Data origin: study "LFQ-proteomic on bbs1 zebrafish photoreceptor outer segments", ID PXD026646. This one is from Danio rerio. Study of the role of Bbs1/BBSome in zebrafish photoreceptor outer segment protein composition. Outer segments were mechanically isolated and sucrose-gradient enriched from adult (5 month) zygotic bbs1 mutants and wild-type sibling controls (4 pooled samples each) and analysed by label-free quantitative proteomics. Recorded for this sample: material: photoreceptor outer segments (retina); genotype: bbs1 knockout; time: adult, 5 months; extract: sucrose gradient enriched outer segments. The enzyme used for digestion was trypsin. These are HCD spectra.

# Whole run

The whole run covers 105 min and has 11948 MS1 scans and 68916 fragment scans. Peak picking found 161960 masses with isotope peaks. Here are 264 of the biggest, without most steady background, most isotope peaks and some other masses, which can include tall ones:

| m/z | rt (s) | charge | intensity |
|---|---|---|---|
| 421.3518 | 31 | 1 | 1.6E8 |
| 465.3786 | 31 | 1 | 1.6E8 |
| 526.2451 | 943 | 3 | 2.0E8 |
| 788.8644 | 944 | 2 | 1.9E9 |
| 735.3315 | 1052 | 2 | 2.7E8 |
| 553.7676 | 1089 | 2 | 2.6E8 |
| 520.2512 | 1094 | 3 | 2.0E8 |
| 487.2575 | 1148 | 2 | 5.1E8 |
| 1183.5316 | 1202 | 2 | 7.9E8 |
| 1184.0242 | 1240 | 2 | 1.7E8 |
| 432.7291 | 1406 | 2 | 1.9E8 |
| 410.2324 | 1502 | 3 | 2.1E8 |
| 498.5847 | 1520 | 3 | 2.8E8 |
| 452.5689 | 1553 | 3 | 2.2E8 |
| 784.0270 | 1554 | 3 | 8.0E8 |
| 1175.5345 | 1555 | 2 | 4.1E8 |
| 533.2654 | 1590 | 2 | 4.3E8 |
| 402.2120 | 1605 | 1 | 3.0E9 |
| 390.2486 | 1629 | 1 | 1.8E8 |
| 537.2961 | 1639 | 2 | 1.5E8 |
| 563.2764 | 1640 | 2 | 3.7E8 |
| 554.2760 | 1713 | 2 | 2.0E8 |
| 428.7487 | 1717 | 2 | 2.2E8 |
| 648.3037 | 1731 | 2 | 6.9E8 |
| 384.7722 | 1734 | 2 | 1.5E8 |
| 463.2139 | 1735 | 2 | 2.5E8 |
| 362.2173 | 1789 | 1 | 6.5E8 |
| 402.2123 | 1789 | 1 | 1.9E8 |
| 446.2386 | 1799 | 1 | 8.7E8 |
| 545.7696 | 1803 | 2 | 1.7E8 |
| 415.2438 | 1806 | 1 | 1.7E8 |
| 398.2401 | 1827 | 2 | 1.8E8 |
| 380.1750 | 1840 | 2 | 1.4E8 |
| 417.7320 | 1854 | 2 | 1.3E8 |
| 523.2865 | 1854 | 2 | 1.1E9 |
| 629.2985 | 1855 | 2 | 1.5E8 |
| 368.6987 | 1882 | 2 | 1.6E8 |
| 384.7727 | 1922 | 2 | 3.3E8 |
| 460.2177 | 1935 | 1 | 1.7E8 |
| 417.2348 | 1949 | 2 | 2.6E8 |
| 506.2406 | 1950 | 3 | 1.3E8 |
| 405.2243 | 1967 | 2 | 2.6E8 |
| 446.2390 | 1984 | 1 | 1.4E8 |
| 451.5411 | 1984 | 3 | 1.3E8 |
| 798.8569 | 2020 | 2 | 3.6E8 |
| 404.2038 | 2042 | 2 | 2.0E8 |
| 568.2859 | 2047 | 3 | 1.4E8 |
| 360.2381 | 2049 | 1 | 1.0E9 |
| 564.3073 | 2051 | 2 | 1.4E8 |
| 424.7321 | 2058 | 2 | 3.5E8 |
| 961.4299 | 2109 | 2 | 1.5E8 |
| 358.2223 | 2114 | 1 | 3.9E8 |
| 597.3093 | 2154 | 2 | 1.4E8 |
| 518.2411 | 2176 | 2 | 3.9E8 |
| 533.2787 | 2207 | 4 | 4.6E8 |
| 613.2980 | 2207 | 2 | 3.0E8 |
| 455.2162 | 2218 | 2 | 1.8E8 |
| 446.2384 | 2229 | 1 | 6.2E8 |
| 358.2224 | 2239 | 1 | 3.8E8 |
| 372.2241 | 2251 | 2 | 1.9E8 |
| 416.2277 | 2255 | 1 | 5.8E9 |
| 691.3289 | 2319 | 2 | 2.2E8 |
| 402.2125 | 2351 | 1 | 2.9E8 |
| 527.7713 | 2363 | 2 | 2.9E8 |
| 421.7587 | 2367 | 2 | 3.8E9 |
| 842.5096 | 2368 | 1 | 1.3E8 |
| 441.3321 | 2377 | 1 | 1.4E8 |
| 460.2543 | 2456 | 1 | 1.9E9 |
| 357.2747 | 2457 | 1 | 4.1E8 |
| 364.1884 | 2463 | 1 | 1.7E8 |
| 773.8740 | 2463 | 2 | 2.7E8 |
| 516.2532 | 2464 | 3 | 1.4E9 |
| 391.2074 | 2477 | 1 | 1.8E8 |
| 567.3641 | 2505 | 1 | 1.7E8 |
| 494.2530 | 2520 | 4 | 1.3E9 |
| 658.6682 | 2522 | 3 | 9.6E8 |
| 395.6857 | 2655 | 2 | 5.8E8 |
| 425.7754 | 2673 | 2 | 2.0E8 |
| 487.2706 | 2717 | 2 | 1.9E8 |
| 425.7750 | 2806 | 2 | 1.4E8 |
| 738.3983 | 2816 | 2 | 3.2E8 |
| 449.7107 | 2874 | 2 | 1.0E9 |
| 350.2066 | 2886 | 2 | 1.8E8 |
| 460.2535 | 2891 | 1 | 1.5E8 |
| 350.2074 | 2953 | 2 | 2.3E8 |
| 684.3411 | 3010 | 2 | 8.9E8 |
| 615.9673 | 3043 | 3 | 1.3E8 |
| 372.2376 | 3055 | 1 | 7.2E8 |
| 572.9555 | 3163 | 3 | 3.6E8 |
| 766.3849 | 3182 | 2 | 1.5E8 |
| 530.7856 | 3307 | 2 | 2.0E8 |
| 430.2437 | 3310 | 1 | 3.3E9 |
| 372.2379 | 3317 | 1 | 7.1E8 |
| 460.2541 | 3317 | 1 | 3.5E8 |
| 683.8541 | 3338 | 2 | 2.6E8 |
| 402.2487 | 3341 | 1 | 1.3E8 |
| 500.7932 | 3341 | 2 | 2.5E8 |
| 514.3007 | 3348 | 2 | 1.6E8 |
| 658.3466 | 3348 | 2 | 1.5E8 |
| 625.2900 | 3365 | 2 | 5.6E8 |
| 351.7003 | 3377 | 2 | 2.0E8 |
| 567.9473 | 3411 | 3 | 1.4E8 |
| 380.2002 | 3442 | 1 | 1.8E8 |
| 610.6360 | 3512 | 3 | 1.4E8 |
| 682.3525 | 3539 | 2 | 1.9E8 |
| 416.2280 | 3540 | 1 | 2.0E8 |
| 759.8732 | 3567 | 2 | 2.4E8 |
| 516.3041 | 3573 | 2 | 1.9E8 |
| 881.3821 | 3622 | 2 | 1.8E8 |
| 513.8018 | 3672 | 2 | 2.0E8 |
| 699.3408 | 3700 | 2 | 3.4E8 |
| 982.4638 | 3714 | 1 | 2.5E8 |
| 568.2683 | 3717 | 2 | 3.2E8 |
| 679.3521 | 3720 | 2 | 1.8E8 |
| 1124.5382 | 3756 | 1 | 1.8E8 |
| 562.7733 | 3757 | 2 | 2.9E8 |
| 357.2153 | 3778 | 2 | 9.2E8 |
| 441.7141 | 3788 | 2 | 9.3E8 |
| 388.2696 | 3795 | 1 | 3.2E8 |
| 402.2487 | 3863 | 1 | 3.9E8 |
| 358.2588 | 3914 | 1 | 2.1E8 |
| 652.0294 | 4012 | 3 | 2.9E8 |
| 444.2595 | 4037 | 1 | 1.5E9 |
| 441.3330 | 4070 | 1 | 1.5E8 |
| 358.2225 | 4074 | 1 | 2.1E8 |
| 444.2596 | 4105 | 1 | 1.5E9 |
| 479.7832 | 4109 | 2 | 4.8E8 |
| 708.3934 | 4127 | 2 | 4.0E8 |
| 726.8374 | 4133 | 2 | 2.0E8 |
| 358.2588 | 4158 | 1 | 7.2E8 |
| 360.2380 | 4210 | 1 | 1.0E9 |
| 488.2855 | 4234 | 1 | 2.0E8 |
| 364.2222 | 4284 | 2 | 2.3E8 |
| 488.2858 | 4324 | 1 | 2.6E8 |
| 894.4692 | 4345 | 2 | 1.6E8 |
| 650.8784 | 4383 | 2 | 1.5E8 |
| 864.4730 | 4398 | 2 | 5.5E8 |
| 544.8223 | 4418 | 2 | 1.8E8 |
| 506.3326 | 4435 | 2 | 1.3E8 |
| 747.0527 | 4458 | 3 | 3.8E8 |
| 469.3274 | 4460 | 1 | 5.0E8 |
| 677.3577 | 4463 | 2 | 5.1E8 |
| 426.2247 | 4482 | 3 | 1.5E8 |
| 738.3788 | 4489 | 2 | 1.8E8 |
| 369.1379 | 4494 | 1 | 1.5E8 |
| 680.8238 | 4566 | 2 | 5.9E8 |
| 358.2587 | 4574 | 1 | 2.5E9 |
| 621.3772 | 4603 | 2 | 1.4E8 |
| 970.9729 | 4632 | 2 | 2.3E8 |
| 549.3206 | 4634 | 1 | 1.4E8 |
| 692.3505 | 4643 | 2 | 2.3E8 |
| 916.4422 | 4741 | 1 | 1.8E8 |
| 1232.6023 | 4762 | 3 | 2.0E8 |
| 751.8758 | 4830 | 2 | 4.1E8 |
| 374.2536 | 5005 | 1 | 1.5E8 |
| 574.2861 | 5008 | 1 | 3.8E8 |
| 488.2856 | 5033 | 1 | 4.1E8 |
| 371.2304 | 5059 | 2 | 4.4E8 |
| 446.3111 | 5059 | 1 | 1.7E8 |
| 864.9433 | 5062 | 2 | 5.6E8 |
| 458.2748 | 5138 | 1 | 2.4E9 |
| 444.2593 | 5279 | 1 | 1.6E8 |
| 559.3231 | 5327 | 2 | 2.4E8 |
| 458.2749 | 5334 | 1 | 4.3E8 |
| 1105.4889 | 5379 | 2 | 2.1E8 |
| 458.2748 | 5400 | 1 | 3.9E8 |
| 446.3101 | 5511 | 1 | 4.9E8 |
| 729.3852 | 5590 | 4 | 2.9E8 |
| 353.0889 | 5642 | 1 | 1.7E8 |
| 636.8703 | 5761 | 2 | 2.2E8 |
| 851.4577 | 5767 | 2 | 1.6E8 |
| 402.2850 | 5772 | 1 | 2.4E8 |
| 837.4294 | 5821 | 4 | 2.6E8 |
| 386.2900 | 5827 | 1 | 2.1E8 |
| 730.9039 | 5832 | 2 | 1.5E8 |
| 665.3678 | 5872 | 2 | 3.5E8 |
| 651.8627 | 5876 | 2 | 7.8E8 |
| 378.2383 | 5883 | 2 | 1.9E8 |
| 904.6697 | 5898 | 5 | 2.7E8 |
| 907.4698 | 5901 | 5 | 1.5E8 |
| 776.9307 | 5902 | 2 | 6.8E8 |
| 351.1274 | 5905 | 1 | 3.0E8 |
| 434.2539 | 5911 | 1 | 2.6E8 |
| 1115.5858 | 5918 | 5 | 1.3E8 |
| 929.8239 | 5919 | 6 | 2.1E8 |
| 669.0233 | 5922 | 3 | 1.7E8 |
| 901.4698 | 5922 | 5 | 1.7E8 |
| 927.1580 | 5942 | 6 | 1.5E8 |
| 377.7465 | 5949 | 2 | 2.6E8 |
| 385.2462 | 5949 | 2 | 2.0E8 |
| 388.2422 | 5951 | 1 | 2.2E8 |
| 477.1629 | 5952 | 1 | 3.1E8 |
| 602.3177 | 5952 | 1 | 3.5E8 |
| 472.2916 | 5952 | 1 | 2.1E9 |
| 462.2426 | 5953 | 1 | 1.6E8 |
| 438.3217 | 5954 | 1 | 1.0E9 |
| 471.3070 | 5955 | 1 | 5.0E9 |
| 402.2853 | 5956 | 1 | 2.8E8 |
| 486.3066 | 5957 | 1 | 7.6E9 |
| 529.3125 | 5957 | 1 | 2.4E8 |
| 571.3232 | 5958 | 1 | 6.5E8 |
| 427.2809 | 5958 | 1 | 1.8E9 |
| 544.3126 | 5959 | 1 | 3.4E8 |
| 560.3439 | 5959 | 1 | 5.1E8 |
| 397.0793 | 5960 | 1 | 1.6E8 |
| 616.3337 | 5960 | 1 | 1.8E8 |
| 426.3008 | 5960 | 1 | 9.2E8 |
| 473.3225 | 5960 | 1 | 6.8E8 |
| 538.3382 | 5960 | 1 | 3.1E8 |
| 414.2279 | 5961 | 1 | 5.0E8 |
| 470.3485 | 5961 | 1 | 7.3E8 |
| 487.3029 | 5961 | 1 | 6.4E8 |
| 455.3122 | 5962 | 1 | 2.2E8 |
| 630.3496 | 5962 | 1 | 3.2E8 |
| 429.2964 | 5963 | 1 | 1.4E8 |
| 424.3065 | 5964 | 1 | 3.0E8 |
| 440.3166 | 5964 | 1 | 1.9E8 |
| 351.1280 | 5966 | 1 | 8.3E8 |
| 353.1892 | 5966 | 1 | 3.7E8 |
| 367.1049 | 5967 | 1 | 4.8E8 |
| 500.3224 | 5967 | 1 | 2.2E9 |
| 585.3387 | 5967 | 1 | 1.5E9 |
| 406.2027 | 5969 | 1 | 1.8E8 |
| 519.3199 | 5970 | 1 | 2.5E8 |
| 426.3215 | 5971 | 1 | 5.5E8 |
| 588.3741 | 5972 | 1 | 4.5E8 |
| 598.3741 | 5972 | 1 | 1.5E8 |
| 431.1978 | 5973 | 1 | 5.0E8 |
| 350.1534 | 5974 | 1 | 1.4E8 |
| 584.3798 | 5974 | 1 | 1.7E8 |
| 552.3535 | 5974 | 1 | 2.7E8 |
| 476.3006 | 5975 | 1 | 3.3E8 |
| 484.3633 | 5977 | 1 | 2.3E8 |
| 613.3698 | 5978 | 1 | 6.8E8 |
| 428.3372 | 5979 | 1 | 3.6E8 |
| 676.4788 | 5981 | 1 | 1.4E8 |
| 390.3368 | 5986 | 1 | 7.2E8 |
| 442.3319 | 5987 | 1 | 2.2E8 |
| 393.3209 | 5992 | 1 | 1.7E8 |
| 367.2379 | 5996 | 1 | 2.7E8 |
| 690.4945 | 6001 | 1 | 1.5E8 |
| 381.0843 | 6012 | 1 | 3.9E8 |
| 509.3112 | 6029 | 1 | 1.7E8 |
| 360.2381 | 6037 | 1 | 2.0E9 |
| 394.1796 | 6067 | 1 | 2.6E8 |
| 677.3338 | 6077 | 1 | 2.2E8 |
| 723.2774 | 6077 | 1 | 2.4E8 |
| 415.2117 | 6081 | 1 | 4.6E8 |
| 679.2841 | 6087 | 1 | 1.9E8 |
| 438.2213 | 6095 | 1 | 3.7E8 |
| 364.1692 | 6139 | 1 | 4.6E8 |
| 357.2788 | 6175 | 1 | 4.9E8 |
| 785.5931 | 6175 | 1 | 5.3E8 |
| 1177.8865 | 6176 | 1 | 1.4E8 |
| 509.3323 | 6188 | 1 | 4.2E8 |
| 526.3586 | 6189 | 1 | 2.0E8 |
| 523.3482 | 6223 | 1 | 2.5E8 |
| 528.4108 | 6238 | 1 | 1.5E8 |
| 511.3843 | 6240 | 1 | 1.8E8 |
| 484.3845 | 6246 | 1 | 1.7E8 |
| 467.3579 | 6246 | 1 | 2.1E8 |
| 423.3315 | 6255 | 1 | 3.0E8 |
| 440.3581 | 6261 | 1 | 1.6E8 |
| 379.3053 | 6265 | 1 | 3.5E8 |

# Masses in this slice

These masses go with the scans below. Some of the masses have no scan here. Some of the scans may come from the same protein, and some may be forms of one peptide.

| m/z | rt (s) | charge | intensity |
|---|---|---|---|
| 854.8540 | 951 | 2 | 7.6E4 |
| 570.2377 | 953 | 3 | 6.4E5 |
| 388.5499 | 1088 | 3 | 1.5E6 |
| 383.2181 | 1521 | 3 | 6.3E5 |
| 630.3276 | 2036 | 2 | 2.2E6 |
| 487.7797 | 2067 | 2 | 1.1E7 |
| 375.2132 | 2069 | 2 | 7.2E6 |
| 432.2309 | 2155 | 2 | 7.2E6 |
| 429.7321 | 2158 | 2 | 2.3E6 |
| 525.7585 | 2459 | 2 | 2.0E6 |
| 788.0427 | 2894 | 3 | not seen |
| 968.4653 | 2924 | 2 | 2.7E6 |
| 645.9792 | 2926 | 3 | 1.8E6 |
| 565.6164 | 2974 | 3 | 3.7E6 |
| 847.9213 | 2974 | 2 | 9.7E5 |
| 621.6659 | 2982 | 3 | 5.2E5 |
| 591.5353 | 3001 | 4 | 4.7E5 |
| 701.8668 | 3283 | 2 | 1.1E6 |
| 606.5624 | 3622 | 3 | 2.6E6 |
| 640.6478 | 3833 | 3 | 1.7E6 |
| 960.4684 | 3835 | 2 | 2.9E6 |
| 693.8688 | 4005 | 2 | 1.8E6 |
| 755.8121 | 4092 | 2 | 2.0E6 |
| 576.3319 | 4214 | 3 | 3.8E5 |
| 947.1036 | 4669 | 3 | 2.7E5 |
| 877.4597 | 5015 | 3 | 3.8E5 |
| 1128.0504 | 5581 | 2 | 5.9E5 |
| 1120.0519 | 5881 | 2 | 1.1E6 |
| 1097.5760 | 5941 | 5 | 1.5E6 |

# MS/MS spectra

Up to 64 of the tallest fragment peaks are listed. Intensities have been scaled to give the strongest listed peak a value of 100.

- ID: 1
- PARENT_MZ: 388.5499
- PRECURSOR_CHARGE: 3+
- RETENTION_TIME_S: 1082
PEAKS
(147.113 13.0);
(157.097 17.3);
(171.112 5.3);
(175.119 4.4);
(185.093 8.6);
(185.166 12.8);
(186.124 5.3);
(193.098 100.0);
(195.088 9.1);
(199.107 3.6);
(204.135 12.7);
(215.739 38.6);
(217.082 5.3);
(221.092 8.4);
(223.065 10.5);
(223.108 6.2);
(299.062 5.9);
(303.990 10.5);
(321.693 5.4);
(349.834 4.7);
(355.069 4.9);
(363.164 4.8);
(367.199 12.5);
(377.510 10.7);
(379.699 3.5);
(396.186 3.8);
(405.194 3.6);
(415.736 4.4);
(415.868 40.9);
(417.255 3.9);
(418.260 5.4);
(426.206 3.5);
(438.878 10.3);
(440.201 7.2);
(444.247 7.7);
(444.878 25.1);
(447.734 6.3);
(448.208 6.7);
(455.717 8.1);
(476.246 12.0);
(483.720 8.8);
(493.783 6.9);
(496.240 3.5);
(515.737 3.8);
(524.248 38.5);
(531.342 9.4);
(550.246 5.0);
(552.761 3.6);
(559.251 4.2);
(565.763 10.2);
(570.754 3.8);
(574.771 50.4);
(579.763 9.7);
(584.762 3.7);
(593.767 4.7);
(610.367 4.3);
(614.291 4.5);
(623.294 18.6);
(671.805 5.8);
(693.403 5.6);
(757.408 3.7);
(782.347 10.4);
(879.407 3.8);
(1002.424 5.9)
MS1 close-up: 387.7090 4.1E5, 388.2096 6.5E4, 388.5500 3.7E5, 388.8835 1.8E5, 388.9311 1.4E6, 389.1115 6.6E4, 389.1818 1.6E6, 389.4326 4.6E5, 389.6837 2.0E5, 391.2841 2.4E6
Candidates:
1. IVGHM[+15.9949]VHNLK: 90%
From: Acetyl-CoA acetyltransferase, mitochondrial (acat1, Q6AZA0)
Peak annotations: y1 at 147.113 | a2 at 185.166 | y7-CH4SO 2+ at 415.736 | y8-CH4SO 2+ at 444.247 | y7 2+ at 447.734 | y8 2+ at 476.246 | y5 at 610.367 | y6-CH4SO at 693.403 | y6 at 757.408

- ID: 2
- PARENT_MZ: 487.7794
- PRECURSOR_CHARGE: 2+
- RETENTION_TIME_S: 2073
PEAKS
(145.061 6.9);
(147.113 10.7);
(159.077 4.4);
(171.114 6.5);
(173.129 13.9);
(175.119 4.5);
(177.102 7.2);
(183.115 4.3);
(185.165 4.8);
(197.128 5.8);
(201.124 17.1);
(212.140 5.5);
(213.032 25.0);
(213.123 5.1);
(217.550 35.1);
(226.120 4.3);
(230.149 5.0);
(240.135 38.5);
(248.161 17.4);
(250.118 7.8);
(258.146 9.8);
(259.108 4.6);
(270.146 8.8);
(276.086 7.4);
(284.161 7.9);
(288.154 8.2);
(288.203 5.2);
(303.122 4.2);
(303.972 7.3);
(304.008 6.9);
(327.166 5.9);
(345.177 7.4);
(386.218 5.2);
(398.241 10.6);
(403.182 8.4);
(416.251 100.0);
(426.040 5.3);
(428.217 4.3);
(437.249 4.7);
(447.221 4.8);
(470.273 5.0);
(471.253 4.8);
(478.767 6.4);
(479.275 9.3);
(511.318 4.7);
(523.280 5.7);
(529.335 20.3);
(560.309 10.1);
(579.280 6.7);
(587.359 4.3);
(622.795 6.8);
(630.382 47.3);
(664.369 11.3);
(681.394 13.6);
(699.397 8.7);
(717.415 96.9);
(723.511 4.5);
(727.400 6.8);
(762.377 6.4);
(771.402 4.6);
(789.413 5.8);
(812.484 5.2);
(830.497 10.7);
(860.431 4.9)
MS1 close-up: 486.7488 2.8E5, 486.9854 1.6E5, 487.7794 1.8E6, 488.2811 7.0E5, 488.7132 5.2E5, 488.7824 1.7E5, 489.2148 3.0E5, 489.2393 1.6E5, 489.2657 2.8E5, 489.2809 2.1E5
Candidates:
1. GSLSTLPATK: 99%
From: Acetyl-CoA acetyltransferase, mitochondrial (acat1, Q6AZA0)
Peak annotations: b2 at 145.061 | y1 at 147.113 | int. SL-CO at 173.129 | int. SL-H2O at 183.115 | int. SL at 201.124 | a3 at 230.149 | b3-H2O at 240.135 | y2 at 248.161 | b3 at 258.146 | int. PAT at 270.146 | int. SLS at 288.154 | b4-H2O at 327.166 | b4 at 345.177 | y4-H2O at 398.241 | y4 at 416.251 | b5-H2O at 428.217 | y5 at 529.335 | y6 at 630.382 | y7 at 717.415 | b8 at 727.400 | y8-H2O at 812.484 | y8 at 830.497

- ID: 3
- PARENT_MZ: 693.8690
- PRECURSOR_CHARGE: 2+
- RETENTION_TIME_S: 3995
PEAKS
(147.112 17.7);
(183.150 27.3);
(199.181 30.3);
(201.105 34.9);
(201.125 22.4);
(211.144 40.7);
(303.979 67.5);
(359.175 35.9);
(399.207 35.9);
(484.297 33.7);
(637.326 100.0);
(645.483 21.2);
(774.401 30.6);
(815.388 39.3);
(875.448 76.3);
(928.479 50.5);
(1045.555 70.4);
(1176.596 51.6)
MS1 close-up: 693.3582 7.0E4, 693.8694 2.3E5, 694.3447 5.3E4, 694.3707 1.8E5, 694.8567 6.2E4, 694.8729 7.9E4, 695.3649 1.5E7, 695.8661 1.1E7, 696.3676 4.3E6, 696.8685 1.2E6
Candidates:
1. LPMGITAENLAEK: 99%
From: 3-ketoacyl-CoA thiolase, mitochondrial (acaa2, Q7ZVG1)
Peak annotations: y1 at 147.112 | a2 at 183.150 | b2 at 211.144 | b4 at 399.207 | y12 2+ at 637.326 | y7 at 774.401 | y8 at 875.448 | y10 at 1045.555 | y11 at 1176.596

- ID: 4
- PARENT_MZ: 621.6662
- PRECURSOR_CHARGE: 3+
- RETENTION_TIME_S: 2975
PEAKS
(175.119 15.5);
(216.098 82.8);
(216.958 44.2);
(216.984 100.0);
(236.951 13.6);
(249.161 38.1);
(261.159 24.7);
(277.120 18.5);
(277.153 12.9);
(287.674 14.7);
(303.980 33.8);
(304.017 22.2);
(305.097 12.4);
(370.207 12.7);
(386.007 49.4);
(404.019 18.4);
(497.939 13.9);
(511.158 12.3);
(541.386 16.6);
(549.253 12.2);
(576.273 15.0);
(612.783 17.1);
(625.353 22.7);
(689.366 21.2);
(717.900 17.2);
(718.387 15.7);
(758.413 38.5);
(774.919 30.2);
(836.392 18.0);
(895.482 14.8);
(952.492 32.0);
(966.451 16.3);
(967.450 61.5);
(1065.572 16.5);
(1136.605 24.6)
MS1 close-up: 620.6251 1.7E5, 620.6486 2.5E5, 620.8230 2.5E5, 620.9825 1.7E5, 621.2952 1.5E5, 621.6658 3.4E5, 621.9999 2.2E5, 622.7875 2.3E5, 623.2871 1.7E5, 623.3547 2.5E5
Candidates:
1. TNVNGGAIAIGHPLGASGTR: 99%
From: 3-ketoacyl-CoA thiolase, mitochondrial (acaa2, Q7ZVG1)
Peak annotations: y1 at 175.119 | b2 at 216.098 | y13 2+ at 625.353 | y16 2+ at 717.900 | y8 at 758.413 | y17 2+ at 774.919 | y9 at 895.482 | y10 at 952.492 | y11 at 1065.572 | y12 at 1136.605

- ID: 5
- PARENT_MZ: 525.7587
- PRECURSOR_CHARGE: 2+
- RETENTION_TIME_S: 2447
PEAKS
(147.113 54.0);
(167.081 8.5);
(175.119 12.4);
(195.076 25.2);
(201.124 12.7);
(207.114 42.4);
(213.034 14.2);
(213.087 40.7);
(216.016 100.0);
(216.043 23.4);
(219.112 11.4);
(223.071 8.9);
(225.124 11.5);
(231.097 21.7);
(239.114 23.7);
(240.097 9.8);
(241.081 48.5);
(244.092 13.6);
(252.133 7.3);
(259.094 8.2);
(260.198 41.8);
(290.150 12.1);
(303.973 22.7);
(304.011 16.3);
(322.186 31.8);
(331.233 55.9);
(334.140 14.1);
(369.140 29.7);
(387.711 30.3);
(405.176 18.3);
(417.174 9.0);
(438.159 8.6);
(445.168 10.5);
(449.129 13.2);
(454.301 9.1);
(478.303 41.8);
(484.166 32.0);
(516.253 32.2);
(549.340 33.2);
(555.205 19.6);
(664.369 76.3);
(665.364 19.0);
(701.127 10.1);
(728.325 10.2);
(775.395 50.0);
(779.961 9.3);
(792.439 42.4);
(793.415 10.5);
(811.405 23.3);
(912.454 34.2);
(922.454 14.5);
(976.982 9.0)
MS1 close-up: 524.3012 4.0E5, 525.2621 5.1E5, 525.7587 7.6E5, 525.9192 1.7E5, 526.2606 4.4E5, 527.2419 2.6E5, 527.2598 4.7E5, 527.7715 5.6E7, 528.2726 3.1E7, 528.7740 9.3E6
Candidates:
1. EEQDAFAIK: 99%
From: Acetyl-CoA acetyltransferase, mitochondrial (acat1, Q6AZA0)
Peak annotations: y1 at 147.113 | int. AF at 219.112 | a2 at 231.097 | b2-H2O at 241.081 | int. QD at 244.092 | b2 at 259.094 | y2 at 260.198 | int. AFA at 290.150 | y3 at 331.233 | int. DAF at 334.140 | b3-H2O at 369.140 | y7-H2O 2+ at 387.711 | int. DAFA at 405.176 | y4 at 478.303 | b4-H2O at 484.166 | y5 at 549.340 | b5-H2O at 555.205 | y6 at 664.369 | y7-NH3 at 775.395 | y7 at 792.439

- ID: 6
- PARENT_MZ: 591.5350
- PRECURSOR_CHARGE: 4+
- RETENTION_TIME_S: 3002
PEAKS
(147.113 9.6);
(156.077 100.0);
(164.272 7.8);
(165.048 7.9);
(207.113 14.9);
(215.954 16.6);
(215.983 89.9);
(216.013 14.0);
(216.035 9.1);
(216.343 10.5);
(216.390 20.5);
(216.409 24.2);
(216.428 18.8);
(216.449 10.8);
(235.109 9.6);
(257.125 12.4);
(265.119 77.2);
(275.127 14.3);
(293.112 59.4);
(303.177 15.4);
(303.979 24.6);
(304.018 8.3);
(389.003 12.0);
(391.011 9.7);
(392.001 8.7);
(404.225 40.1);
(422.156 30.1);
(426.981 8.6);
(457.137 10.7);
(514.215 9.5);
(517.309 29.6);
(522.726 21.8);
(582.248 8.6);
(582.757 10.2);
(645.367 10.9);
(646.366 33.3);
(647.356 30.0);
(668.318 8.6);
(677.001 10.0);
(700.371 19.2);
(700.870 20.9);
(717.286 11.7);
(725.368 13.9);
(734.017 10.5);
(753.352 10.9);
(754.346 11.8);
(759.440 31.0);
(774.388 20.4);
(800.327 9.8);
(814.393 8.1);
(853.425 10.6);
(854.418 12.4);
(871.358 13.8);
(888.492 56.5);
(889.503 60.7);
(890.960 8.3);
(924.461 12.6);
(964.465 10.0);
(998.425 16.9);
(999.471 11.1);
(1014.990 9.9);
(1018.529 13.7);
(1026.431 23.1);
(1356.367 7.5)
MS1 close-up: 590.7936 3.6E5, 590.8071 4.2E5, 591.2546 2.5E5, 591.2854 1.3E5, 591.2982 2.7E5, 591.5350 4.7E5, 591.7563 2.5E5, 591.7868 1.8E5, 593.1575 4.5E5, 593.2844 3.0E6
Candidates: none found

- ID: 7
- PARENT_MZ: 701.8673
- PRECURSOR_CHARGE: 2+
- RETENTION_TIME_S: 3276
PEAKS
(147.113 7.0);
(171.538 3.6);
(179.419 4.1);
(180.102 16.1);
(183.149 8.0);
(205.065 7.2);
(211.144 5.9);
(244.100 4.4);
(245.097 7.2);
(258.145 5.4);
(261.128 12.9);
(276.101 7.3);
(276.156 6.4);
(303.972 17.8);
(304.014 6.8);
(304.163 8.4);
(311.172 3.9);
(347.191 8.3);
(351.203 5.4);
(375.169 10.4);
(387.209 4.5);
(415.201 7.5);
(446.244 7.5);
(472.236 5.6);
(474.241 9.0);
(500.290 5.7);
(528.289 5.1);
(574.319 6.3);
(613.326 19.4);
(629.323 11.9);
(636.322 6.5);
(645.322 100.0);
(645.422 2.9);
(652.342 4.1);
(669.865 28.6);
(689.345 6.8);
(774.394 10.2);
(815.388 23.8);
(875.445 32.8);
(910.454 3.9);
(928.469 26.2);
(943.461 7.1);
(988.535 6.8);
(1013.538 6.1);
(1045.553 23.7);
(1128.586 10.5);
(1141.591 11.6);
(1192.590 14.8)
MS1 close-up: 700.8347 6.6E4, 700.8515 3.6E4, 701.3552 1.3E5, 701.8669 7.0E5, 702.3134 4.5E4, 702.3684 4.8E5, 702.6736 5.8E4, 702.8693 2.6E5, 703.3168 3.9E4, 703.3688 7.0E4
Against scan 3, the neutral mass is about 16.00 Da heavier. The peaks in common include that scan's b2, y1, y7, y8 and y10. Moved by the same mass, divided by the ion's charge: scan 3's b4 to 415.201, y11 to 1192.590, y12 2+ to 645.322.
Candidates:
1. LPM[+15.9949]GITAENLAEK: 99%
From: 3-ketoacyl-CoA thiolase, mitochondrial (acaa2, Q7ZVG1)
Peak annotations: y1 at 147.113 | a2 at 183.149 | int. M[+15.9949]G at 205.065 | b2 at 211.144 | int. PM[+15.9949] at 245.097 | y2-H2O at 258.145 | y2 at 276.156 | y3 at 347.191 | b4-CH4SO at 351.203 | a4 at 387.209 | b4 at 415.201 | a5 at 500.290 | b5 at 528.289 | y5 at 574.319 | y12-CH4SO 2+ at 613.326 | b6 at 629.323 | y12-H2O 2+ at 636.322 | y12 2+ at 645.322 | parent-CH4SO 2+ at 669.865 | y7 at 774.394 | y8 at 875.445 | b9 at 943.461 | y9 at 988.535 | y10 at 1045.553 | y11-CH4SO at 1128.586 | y11 at 1192.590
Likely also present: IM[+15.9949]NVIGEPIDER (2+), giving b2 at 261.128 | y2 at 304.163 | b3 at 375.169 | b4 at 474.241 | y7 at 815.388 | y8 at 928.469 | y10 at 1141.591

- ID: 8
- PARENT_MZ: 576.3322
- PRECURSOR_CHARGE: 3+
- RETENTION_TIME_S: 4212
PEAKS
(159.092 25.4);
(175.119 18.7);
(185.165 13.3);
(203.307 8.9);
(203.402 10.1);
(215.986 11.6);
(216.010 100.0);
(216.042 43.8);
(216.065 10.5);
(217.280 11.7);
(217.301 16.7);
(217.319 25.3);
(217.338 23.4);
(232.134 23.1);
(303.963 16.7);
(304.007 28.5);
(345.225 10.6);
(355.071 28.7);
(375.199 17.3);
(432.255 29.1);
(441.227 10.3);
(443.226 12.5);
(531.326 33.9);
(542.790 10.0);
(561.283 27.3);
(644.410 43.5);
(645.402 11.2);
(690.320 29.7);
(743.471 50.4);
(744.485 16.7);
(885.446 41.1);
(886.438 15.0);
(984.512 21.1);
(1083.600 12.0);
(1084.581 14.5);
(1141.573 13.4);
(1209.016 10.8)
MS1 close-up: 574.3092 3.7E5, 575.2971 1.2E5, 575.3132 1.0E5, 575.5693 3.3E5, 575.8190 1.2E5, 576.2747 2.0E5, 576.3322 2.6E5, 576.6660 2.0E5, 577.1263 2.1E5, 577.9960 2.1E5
Candidates:
1. STRPSLNEVVIVSAVR: 90%
From: Acetyl-CoA acetyltransferase, mitochondrial (acat1, Q6AZA0)
Peak annotations: y1 at 175.119 | y3 at 345.225 | y4 at 432.255 | b8 2+ at 443.226 | y5 at 531.326 | y6 at 644.410 | b8 at 885.446 | b9 at 984.512

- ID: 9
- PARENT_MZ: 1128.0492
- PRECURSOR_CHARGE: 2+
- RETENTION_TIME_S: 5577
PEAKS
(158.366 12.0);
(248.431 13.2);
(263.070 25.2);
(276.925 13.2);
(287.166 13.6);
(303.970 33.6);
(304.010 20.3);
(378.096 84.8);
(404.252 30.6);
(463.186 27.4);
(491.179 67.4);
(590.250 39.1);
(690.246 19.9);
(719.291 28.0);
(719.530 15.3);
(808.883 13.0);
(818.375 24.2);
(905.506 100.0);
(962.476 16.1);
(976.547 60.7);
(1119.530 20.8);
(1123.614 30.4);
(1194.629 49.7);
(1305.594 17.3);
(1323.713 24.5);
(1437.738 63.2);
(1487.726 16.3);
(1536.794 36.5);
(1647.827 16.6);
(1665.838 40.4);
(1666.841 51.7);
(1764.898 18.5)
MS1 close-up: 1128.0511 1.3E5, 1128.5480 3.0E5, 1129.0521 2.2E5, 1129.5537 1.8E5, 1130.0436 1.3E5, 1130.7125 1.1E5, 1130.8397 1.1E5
Candidates:
1. DM[+15.9949]DLVEVNEAFAPQYLSVAK: 99%
From: 3-ketoacyl-CoA thiolase, mitochondrial (acaa2, Q7ZVG1)
Peak annotations: b2 at 263.070 | b3 at 378.096 | y4 at 404.252 | a4 at 463.186 | b4 at 491.179 | b5 at 590.250 | b6 at 719.291 | y8 at 905.506 | y9 at 976.547 | parent-NH3 2+ at 1119.530 | y10 at 1123.614 | y12 at 1323.713 | y13 at 1437.738 | y14 at 1536.794 | y15-H2O at 1647.827 | y15 at 1665.838 | y15 isotope at 1666.841 | y16 at 1764.898

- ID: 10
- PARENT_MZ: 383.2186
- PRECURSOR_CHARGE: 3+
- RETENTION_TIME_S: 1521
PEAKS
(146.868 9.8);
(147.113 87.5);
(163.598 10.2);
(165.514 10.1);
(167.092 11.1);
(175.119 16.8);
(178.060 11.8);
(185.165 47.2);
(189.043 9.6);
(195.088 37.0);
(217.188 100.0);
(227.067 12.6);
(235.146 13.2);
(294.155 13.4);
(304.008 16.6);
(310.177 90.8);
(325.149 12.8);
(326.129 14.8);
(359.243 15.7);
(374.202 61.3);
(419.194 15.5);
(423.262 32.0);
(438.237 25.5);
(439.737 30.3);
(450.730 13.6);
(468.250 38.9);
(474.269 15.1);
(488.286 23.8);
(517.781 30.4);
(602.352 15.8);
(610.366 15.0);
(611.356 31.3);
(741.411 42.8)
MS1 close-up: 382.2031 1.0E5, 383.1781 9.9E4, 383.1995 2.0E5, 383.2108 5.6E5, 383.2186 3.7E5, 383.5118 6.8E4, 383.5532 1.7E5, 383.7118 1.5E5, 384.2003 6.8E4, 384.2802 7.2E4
Against scan 1, this peptide measures about 15.99 Da lighter. Recurring here: that scan's y1 and y5. Shifted by that mass, divided by the ion's charge: scan 1's y6 to 741.411, y7 2+ to 439.737, y8 2+ to 468.250.
Candidates:
1. IVGHMVHNLK: 99%
From: Acetyl-CoA acetyltransferase, mitochondrial (acat1, Q6AZA0)
Peak annotations: y1 at 147.113 | int. GH-CO at 167.092 | a2 at 185.165 | int. GH at 195.088 | int. VGH at 294.155 | b6-H2O 2+ at 310.177 | int. GHM at 326.129 | y7 2+ at 439.737 | y8 2+ at 468.250 | y9 2+ at 517.781 | y5 at 610.366 | y6 at 741.411

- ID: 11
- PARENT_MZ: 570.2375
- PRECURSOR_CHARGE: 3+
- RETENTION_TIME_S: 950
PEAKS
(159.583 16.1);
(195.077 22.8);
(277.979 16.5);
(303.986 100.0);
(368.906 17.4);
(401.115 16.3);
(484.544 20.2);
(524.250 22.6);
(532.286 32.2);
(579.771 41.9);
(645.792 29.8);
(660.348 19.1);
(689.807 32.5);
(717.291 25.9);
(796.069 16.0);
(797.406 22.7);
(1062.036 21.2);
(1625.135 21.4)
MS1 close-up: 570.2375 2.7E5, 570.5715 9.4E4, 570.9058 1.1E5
Candidates:
1. EEC[+57.0215]DQYSHQTQQR: 90%
From: 3-ketoacyl-CoA thiolase, mitochondrial (acaa2, Q7ZVG1)
Peak annotations: b3-H2O at 401.115 | y8 2+ at 524.250 | y4 at 532.286 | y9-NH3 2+ at 579.771 | y10 2+ at 645.792 | y5 at 660.348 | y11-NH3 2+ at 717.291 | y6 at 797.406

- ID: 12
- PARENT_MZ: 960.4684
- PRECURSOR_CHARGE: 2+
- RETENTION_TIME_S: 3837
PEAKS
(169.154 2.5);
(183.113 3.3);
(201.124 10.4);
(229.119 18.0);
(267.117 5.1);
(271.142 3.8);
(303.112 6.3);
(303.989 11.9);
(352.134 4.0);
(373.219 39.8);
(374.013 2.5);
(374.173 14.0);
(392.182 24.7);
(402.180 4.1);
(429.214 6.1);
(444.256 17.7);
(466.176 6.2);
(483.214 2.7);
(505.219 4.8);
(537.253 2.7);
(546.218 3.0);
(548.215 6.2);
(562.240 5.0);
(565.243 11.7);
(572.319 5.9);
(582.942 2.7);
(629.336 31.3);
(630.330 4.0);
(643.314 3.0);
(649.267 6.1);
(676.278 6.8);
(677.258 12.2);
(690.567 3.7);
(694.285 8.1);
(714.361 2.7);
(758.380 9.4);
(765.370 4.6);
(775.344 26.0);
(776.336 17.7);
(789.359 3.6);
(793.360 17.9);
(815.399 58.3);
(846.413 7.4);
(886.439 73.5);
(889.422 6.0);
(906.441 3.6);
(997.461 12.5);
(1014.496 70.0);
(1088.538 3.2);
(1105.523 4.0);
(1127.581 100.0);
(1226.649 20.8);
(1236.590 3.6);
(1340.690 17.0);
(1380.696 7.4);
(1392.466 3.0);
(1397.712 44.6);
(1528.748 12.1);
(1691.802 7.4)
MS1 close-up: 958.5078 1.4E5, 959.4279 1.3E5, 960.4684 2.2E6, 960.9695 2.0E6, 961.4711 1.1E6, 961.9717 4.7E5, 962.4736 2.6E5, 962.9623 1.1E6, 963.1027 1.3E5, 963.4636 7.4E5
Candidates:
1. EVYMGNVLQAGEGQAPTR: 99%
From: Acetyl-CoA acetyltransferase, mitochondrial (acat1, Q6AZA0)
Peak annotations: a2 at 201.124 | b2 at 229.119 | int. GNV at 271.142 | int. MGN at 303.112 | int. YMG at 352.134 | y3 at 373.219 | b3-H2O at 374.173 | b3 at 392.182 | int. MGNV at 402.180 | y4 at 444.256 | int. YMGN at 466.176 | y5 at 572.319 | y6 at 629.336 | b6-H2O at 676.278 | b6-NH3 at 677.258 | b6 at 694.285 | y7 at 758.380 | b7-H2O at 775.344 | b7 at 793.360 | y8 at 815.399 | y16 2+ at 846.413 | y9 at 886.439 | b8 at 906.441 | y10-NH3 at 997.461 | y10 at 1014.496 | y11 at 1127.581 | y12 at 1226.649 | y13 at 1340.690 | y14-NH3 at 1380.696 | y14 at 1397.712 | y15 at 1528.748 | y16 at 1691.802

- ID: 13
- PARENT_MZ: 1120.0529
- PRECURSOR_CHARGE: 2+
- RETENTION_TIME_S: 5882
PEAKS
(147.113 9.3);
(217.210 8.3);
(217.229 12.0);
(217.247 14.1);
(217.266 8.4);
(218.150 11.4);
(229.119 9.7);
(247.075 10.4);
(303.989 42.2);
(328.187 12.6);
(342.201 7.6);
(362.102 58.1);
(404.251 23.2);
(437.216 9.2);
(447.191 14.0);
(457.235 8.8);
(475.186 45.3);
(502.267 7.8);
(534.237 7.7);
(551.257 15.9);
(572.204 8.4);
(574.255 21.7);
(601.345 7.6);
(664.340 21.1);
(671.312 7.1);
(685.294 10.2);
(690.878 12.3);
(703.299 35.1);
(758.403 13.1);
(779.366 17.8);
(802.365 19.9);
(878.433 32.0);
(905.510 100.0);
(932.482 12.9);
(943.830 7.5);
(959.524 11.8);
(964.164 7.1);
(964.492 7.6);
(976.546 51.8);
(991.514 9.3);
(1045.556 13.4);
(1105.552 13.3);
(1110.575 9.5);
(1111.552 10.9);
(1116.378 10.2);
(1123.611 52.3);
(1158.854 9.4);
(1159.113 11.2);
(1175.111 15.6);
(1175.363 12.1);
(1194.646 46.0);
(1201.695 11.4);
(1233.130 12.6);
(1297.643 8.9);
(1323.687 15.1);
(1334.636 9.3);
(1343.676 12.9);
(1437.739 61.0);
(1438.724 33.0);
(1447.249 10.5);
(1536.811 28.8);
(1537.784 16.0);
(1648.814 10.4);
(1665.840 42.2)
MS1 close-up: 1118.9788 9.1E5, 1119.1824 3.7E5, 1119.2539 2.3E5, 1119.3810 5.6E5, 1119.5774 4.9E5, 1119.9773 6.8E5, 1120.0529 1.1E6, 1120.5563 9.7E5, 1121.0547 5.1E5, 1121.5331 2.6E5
Compared with scan 9, this peptide measures about 15.99 Da lighter. The peaks in common include that scan's y4, y8, y9, y10, y12, y13, y14 and y15. Shifted by that mass: that scan's b2 to 247.075, b3 to 362.102, b4 to 475.186, b5 to 574.255, b6 to 703.299.
Candidates:
1. DMDLVEVNEAFAPQYLSVAK: 99%
From: 3-ketoacyl-CoA thiolase, mitochondrial (acaa2, Q7ZVG1)
Peak annotations: y1 at 147.113 | y2 at 218.150 | int. DL at 229.119 | b2 at 247.075 | int. DLV at 328.187 | int. LVE at 342.201 | b3 at 362.102 | y4 at 404.251 | a4 at 447.191 | b4 at 475.186 | int. PQYL at 502.267 | b5 at 574.255 | b6 at 703.299 | b7 at 802.365 | y8 at 905.510 | y9-NH3 at 959.524 | y9 at 976.546 | y10 at 1123.611 | y11 at 1194.646 | y12 at 1323.687 | y13 at 1437.739 | y14 at 1536.811 | y15-NH3 at 1648.814 | y15 at 1665.840

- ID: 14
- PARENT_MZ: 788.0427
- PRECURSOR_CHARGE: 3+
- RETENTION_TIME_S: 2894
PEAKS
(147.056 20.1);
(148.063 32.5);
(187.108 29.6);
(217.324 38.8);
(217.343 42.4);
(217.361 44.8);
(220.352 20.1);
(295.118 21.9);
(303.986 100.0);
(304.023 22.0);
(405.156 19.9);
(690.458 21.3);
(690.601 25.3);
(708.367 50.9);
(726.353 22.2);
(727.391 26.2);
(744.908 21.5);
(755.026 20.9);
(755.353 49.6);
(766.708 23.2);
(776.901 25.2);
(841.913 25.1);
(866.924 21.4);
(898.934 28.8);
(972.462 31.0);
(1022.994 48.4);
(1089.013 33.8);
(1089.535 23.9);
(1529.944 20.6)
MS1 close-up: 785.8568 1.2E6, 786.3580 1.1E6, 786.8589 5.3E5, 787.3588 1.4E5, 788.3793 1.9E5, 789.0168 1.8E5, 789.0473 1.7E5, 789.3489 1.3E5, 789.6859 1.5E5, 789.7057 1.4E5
Candidates:
1. VSMTFDEHPRPQTTLEQM[+15.9949]AK: 90%
From: 3-ketoacyl-CoA thiolase, mitochondrial (acaa2, Q7ZVG1)
Peak annotations: b2 at 187.108 | y12 2+ at 708.367 | y19 3+ at 755.026 | b13-NH3 2+ at 755.353 | parent-CH4SO 3+ at 766.708 | y13 2+ at 776.901 | y15 2+ at 898.934 | y16 2+ at 972.462 | y17 2+ at 1022.994

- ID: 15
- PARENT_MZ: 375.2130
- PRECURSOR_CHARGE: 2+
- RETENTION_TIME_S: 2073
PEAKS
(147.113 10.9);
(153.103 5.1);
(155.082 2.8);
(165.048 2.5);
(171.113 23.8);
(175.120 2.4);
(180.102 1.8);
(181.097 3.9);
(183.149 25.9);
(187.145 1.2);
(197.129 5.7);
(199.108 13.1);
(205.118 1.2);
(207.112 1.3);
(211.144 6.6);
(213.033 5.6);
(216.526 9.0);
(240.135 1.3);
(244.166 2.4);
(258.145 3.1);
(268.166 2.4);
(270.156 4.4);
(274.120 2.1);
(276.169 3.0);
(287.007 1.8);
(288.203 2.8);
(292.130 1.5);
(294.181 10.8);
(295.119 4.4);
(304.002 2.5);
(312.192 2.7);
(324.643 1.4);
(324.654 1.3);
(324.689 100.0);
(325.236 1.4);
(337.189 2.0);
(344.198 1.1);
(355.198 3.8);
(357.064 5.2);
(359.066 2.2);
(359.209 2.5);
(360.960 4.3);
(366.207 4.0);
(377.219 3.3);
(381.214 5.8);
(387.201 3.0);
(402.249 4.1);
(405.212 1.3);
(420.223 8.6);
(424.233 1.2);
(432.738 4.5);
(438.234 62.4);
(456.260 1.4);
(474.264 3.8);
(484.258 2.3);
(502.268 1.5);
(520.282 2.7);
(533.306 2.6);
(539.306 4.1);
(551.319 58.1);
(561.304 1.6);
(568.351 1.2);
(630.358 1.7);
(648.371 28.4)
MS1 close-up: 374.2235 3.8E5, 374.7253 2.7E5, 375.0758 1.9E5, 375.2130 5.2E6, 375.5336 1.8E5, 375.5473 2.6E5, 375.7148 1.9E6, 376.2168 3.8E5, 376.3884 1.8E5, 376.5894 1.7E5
Candidates:
1. TPIGSFK: 99%
From: Acetyl-CoA acetyltransferase, mitochondrial (acat1, Q6AZA0)
Peak annotations: y1 at 147.113 | a2 at 171.113 | b2-H2O at 181.097 | int. PI-CO at 183.149 | b2 at 199.108 | int. PI at 211.144 | int. IGS-H2O at 240.135 | int. IGS at 258.145 | int. PIG at 268.166 | int. GSF-H2O at 274.120 | y2-H2O at 276.169 | int. GSF at 292.130 | y2 at 294.181 | b3 at 312.192 | y6 2+ at 324.689 | int. PIGS at 355.198 | parent-H2O 2+ at 366.207 | y3 at 381.214 | int. IGSF at 405.212 | y4-H2O at 420.223 | y4 at 438.234 | int. PIGSF at 502.268 | y5-H2O at 533.306 | y5 at 551.319 | y6-H2O at 630.358 | y6 at 648.371

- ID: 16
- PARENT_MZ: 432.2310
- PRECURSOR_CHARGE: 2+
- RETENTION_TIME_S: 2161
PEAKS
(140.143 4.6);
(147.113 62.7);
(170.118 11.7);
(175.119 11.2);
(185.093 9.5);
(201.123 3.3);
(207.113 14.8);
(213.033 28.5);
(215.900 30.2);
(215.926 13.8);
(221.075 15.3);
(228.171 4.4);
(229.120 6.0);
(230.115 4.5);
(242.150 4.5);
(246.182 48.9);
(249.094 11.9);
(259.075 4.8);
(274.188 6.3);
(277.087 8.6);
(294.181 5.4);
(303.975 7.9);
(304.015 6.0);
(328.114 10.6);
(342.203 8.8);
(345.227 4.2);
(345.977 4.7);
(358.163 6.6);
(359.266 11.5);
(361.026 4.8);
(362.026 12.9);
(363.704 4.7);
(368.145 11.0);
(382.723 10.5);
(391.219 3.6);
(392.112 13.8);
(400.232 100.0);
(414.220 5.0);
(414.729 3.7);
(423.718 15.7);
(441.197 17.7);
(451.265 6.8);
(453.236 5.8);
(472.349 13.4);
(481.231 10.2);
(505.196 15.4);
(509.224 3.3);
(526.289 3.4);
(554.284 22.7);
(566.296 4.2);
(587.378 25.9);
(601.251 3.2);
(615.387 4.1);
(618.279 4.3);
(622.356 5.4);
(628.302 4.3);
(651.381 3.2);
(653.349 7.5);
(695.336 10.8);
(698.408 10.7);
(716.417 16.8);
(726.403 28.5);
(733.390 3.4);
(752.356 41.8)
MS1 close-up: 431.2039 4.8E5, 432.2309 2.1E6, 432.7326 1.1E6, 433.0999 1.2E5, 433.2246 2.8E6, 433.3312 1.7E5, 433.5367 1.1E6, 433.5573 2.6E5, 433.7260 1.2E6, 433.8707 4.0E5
Candidates:
1. M[+15.9949]EDLIVK: 99%
From: Acetyl-CoA acetyltransferase, mitochondrial (acat1, Q6AZA0)
Peak annotations: y1 at 147.113 | y2-H2O at 228.171 | y2 at 246.182 | a2 at 249.094 | b2-H2O at 259.075 | b2 at 277.087 | b3-CH4SO at 328.114 | int. DLI at 342.203 | int. EDL at 358.163 | y3 at 359.266 | b3 at 392.112 | parent-CH4SO 2+ at 400.232 | parent-NH3 2+ at 423.718 | b4-CH4SO at 441.197 | y4 at 472.349 | b4 at 505.196 | b5-CH4SO at 554.284 | y5 at 587.378 | b5 at 618.279 | b6-CH4SO at 653.349 | y6-H2O at 698.408 | y6 at 716.417
Likely also present: IGEDYIR (2+), giving y1 at 175.119 | y3 at 451.265 | y4 at 566.296 | y5 at 695.336 | y6 at 752.356

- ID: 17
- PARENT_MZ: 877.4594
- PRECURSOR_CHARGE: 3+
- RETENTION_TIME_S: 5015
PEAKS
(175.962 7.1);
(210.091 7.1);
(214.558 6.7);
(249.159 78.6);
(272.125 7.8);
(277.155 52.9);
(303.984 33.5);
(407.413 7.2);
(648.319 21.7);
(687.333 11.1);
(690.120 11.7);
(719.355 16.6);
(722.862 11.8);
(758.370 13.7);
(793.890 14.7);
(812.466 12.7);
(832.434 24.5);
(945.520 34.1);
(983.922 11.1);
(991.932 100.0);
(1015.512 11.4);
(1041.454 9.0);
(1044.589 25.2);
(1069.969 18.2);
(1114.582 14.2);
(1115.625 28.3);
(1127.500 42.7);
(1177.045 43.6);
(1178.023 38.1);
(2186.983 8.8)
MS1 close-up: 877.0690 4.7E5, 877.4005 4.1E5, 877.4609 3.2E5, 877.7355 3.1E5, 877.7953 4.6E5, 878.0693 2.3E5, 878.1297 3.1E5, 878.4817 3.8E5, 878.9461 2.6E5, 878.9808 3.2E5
Candidates:
1. KGGTVTAANASGVSDGAAAVIIASEDAVK: 90%
From: 3-ketoacyl-CoA thiolase, mitochondrial (acaa2, Q7ZVG1)
Peak annotations: y6 at 648.319 | b16 2+ at 687.333 | y7 at 719.355 | b18 2+ at 758.370 | b19 2+ at 793.890 | y8 at 832.434 | y9 at 945.520 | b12 at 1015.512 | y10 at 1044.589 | b13 at 1114.582 | y11 at 1115.625

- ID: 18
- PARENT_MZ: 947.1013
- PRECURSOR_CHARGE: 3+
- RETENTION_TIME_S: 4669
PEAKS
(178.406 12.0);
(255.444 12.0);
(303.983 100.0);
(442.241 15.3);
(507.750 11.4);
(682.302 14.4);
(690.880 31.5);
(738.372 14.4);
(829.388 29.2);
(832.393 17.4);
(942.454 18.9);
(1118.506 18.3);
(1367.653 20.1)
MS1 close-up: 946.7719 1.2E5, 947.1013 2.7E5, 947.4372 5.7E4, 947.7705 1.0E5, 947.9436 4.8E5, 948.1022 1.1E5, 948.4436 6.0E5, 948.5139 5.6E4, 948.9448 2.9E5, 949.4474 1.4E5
Candidates:
1. RAVDFQDAQSYADDNSLLFM[+15.9949]ETSAK selected as M+1: 90%
From: RAB5A, member RAS oncogene family, a isoform X1 (rab5aa, A0AC58HXH6)
Peak annotations: b4 at 442.241 | y6 at 682.302 | y7 at 829.388 | b7 at 832.393 | y8 at 942.454 | b10 at 1118.506

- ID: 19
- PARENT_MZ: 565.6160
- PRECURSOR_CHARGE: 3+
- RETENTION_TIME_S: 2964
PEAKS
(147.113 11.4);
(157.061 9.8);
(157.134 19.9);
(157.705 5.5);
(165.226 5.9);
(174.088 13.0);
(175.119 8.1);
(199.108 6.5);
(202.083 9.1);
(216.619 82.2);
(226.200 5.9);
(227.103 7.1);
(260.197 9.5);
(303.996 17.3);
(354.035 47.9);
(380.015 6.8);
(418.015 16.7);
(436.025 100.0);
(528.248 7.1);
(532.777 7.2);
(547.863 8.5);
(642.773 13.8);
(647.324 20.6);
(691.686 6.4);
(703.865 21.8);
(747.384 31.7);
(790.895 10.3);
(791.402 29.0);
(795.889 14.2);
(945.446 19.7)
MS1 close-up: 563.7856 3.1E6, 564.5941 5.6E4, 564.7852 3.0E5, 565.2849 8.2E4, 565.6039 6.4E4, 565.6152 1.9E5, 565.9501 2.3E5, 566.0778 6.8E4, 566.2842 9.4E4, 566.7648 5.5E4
Candidates:
1. NSSISREEQDAFAIK: 90%
From: Acetyl-CoA acetyltransferase, mitochondrial (acat1, Q6AZA0)
Peak annotations: y1 at 147.113 | a2 at 174.088 | b2 at 202.083 | y2 at 260.197 | y11 2+ at 647.324 | y12 2+ at 703.865 | y13 2+ at 747.384 | y14 2+ at 790.895

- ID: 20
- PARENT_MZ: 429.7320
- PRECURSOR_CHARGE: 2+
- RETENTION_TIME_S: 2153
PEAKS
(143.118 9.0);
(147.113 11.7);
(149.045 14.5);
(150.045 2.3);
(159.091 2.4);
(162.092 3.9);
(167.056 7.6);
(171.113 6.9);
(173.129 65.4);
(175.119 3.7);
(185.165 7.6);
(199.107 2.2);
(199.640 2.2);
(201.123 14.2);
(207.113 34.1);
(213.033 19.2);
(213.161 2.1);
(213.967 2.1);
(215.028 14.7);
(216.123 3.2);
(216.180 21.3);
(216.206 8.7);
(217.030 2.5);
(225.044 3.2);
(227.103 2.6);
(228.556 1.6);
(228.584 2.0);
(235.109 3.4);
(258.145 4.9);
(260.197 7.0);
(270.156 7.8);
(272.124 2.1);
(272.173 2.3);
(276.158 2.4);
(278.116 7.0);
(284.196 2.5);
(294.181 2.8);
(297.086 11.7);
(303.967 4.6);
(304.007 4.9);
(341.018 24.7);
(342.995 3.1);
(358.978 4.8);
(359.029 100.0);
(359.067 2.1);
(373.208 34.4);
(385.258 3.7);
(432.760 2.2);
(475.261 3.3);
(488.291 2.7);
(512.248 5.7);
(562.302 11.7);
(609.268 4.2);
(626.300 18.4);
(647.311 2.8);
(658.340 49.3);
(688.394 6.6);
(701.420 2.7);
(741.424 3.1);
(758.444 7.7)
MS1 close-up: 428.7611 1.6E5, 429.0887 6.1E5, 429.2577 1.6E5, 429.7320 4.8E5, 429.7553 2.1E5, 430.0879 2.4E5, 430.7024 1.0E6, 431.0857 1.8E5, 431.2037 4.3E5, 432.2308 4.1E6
Candidates:
1. SLGLDPEK: 90%
From: 3-ketoacyl-CoA thiolase, mitochondrial (acaa2, Q7ZVG1)
Peak annotations: y1 at 147.113 | a2 at 173.129 | b2 at 201.123 | b3 at 258.145 | y2 at 276.158 | int. LGL at 284.196 | y3 at 373.208 | y6 at 658.340

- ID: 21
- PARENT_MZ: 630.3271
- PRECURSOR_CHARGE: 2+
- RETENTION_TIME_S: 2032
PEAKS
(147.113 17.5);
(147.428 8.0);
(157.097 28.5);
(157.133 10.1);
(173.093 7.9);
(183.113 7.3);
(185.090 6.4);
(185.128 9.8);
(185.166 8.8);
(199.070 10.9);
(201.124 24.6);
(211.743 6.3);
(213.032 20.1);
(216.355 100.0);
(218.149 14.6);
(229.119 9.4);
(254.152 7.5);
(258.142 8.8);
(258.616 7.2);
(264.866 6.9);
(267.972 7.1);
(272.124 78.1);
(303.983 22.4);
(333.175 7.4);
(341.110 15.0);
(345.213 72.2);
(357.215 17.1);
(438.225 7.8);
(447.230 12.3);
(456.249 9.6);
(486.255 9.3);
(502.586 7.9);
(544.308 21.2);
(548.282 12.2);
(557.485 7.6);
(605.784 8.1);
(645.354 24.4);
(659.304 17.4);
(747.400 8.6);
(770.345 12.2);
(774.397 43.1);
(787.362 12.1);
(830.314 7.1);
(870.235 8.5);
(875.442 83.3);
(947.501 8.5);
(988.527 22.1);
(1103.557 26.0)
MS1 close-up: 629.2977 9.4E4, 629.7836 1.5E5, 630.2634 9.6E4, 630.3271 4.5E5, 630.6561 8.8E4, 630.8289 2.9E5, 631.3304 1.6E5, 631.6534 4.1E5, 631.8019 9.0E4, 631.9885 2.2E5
Candidates:
1. GVDLTETAQPTK: 99%
From: RAB5A, member RAS oncogene family, a isoform X1 (rab5aa, A0AC58HXH6)
Peak annotations: y1 at 147.113 | b2 at 157.097 | int. TA at 173.093 | int. DL-CO at 201.124 | int. DL at 229.119 | b3 at 272.124 | y3 at 345.213 | y8 2+ at 438.225 | y4-NH3 at 456.249 | b5 at 486.255 | y5 at 544.308 | y6 at 645.354 | y7 at 774.397 | y8 at 875.442 | y9 at 988.527 | y10 at 1103.557

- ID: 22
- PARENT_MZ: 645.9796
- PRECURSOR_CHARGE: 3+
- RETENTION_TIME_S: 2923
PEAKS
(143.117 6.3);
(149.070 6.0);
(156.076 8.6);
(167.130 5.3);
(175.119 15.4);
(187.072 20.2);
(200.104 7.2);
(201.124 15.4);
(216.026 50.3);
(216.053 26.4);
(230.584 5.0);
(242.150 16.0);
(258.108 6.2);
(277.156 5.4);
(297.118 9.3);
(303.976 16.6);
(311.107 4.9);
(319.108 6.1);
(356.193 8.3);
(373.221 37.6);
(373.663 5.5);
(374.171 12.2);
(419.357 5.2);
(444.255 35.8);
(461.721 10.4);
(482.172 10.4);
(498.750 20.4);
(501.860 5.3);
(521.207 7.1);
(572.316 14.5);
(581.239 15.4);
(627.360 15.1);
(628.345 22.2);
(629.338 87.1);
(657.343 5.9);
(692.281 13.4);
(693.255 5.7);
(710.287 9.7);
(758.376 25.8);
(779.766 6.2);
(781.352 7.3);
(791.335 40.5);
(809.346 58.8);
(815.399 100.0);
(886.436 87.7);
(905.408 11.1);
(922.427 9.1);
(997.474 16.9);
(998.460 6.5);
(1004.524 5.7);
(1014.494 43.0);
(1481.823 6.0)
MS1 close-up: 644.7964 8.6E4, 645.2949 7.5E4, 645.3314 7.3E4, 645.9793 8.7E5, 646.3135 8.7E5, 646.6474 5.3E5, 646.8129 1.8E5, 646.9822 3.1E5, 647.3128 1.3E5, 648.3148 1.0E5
Against scan 12, the neutral mass is about 15.99 Da heavier. The peaks in common include that scan's y3, y4, y5, y6, y7, y8, y9 and y10. Shifted by that mass: that scan's b6 to 710.287, b7 to 809.346, b8 to 922.427.
Candidates:
1. EVYM[+15.9949]GNVLQAGEGQAPTR: 99%
From: Acetyl-CoA acetyltransferase, mitochondrial (acat1, Q6AZA0)
Peak annotations: y1 at 175.119 | int. GE at 187.072 | int. QA at 200.104 | a2 at 201.124 | int. LQ at 242.150 | int. AGE at 258.108 | int. YM[+15.9949] at 311.107 | int. M[+15.9949]GN at 319.108 | y3-NH3 at 356.193 | y3 at 373.221 | b3-H2O at 374.171 | y4 at 444.255 | int. YM[+15.9949]GN at 482.172 | y10-H2O 2+ at 498.750 | b4-H2O at 521.207 | y5 at 572.316 | y6 at 629.338 | b6-H2O at 692.281 | b6-NH3 at 693.255 | b6 at 710.287 | y7 at 758.376 | a7 at 781.352 | b7-H2O at 791.335 | b7 at 809.346 | y8 at 815.399 | y9 at 886.436 | b8-NH3 at 905.408 | b8 at 922.427 | y10-NH3 at 997.474 | y10 at 1014.494

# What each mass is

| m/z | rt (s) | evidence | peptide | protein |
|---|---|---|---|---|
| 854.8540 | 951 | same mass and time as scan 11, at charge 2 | EEC[+57.0215]DQYSHQTQQR | acaa2 |
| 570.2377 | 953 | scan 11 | EEC[+57.0215]DQYSHQTQQR | acaa2 |
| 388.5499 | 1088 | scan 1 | IVGHM[+15.9949]VHNLK | acat1 |
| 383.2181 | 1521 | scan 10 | IVGHMVHNLK | acat1 |
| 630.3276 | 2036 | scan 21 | GVDLTETAQPTK | rab5aa |
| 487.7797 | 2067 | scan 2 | GSLSTLPATK | acat1 |
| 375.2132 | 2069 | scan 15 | TPIGSFK | acat1 |
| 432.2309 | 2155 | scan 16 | M[+15.9949]EDLIVK | acat1 |
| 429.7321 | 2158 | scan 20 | SLGLDPEK | acaa2 |
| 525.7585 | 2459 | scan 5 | EEQDAFAIK | acat1 |
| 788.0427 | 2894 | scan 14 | VSMTFDEHPRPQTTLEQM[+15.9949]AK | acaa2 |
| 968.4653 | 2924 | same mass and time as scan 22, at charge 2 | EVYM[+15.9949]GNVLQAGEGQAPTR | acat1 |
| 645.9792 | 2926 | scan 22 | EVYM[+15.9949]GNVLQAGEGQAPTR | acat1 |
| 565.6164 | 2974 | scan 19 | NSSISREEQDAFAIK | acat1 |
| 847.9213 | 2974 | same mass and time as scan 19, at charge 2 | NSSISREEQDAFAIK | acat1 |
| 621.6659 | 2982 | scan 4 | TNVNGGAIAIGHPLGASGTR | acaa2 |
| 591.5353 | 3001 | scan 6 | not assigned | - |
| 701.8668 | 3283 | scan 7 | LPM[+15.9949]GITAENLAEK | acaa2 |
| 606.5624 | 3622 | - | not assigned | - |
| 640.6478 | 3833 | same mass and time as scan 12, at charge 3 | EVYMGNVLQAGEGQAPTR | acat1 |
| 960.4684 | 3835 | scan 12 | EVYMGNVLQAGEGQAPTR | acat1 |
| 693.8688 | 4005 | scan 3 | LPMGITAENLAEK | acaa2 |
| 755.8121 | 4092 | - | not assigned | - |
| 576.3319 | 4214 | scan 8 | STRPSLNEVVIVSAVR | acat1 |
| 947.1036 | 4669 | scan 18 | RAVDFQDAQSYADDNSLLFM[+15.9949]ETSAK selected as M+1 | rab5aa |
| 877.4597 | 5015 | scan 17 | KGGTVTAANASGVSDGAAAVIIASEDAVK | acaa2 |
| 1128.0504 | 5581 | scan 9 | DM[+15.9949]DLVEVNEAFAPQYLSVAK | acaa2 |
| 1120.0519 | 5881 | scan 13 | DMDLVEVNEAFAPQYLSVAK | acaa2 |
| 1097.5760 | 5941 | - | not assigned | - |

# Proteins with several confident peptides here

- Scans 1, 2, 5, 8, 10, 12, 15, 16, 19 and 22: 8 peptides of Acetyl-CoA acetyltransferase, mitochondrial (acat1, Q6AZA0). These scans cover residues 27-59, 81-98, 168-174, 196-210 and 387-396 of its 420 residues.
- Scans 3, 4, 7, 9, 11, 13, 14, 17 and 20: 7 peptides of 3-ketoacyl-CoA thiolase, mitochondrial (acaa2, Q7ZVG1). These scans cover residues 159-171, 177-189, 215-234, 241-269 and 313-360 of its 397 residues.
- Scans 18 and 21: 2 peptides of RAB5A, member RAS oncogene family, a isoform X1 (rab5aa, A0AC58HXH6). These scans cover residues 142-166 and 199-210 of its 216 residues.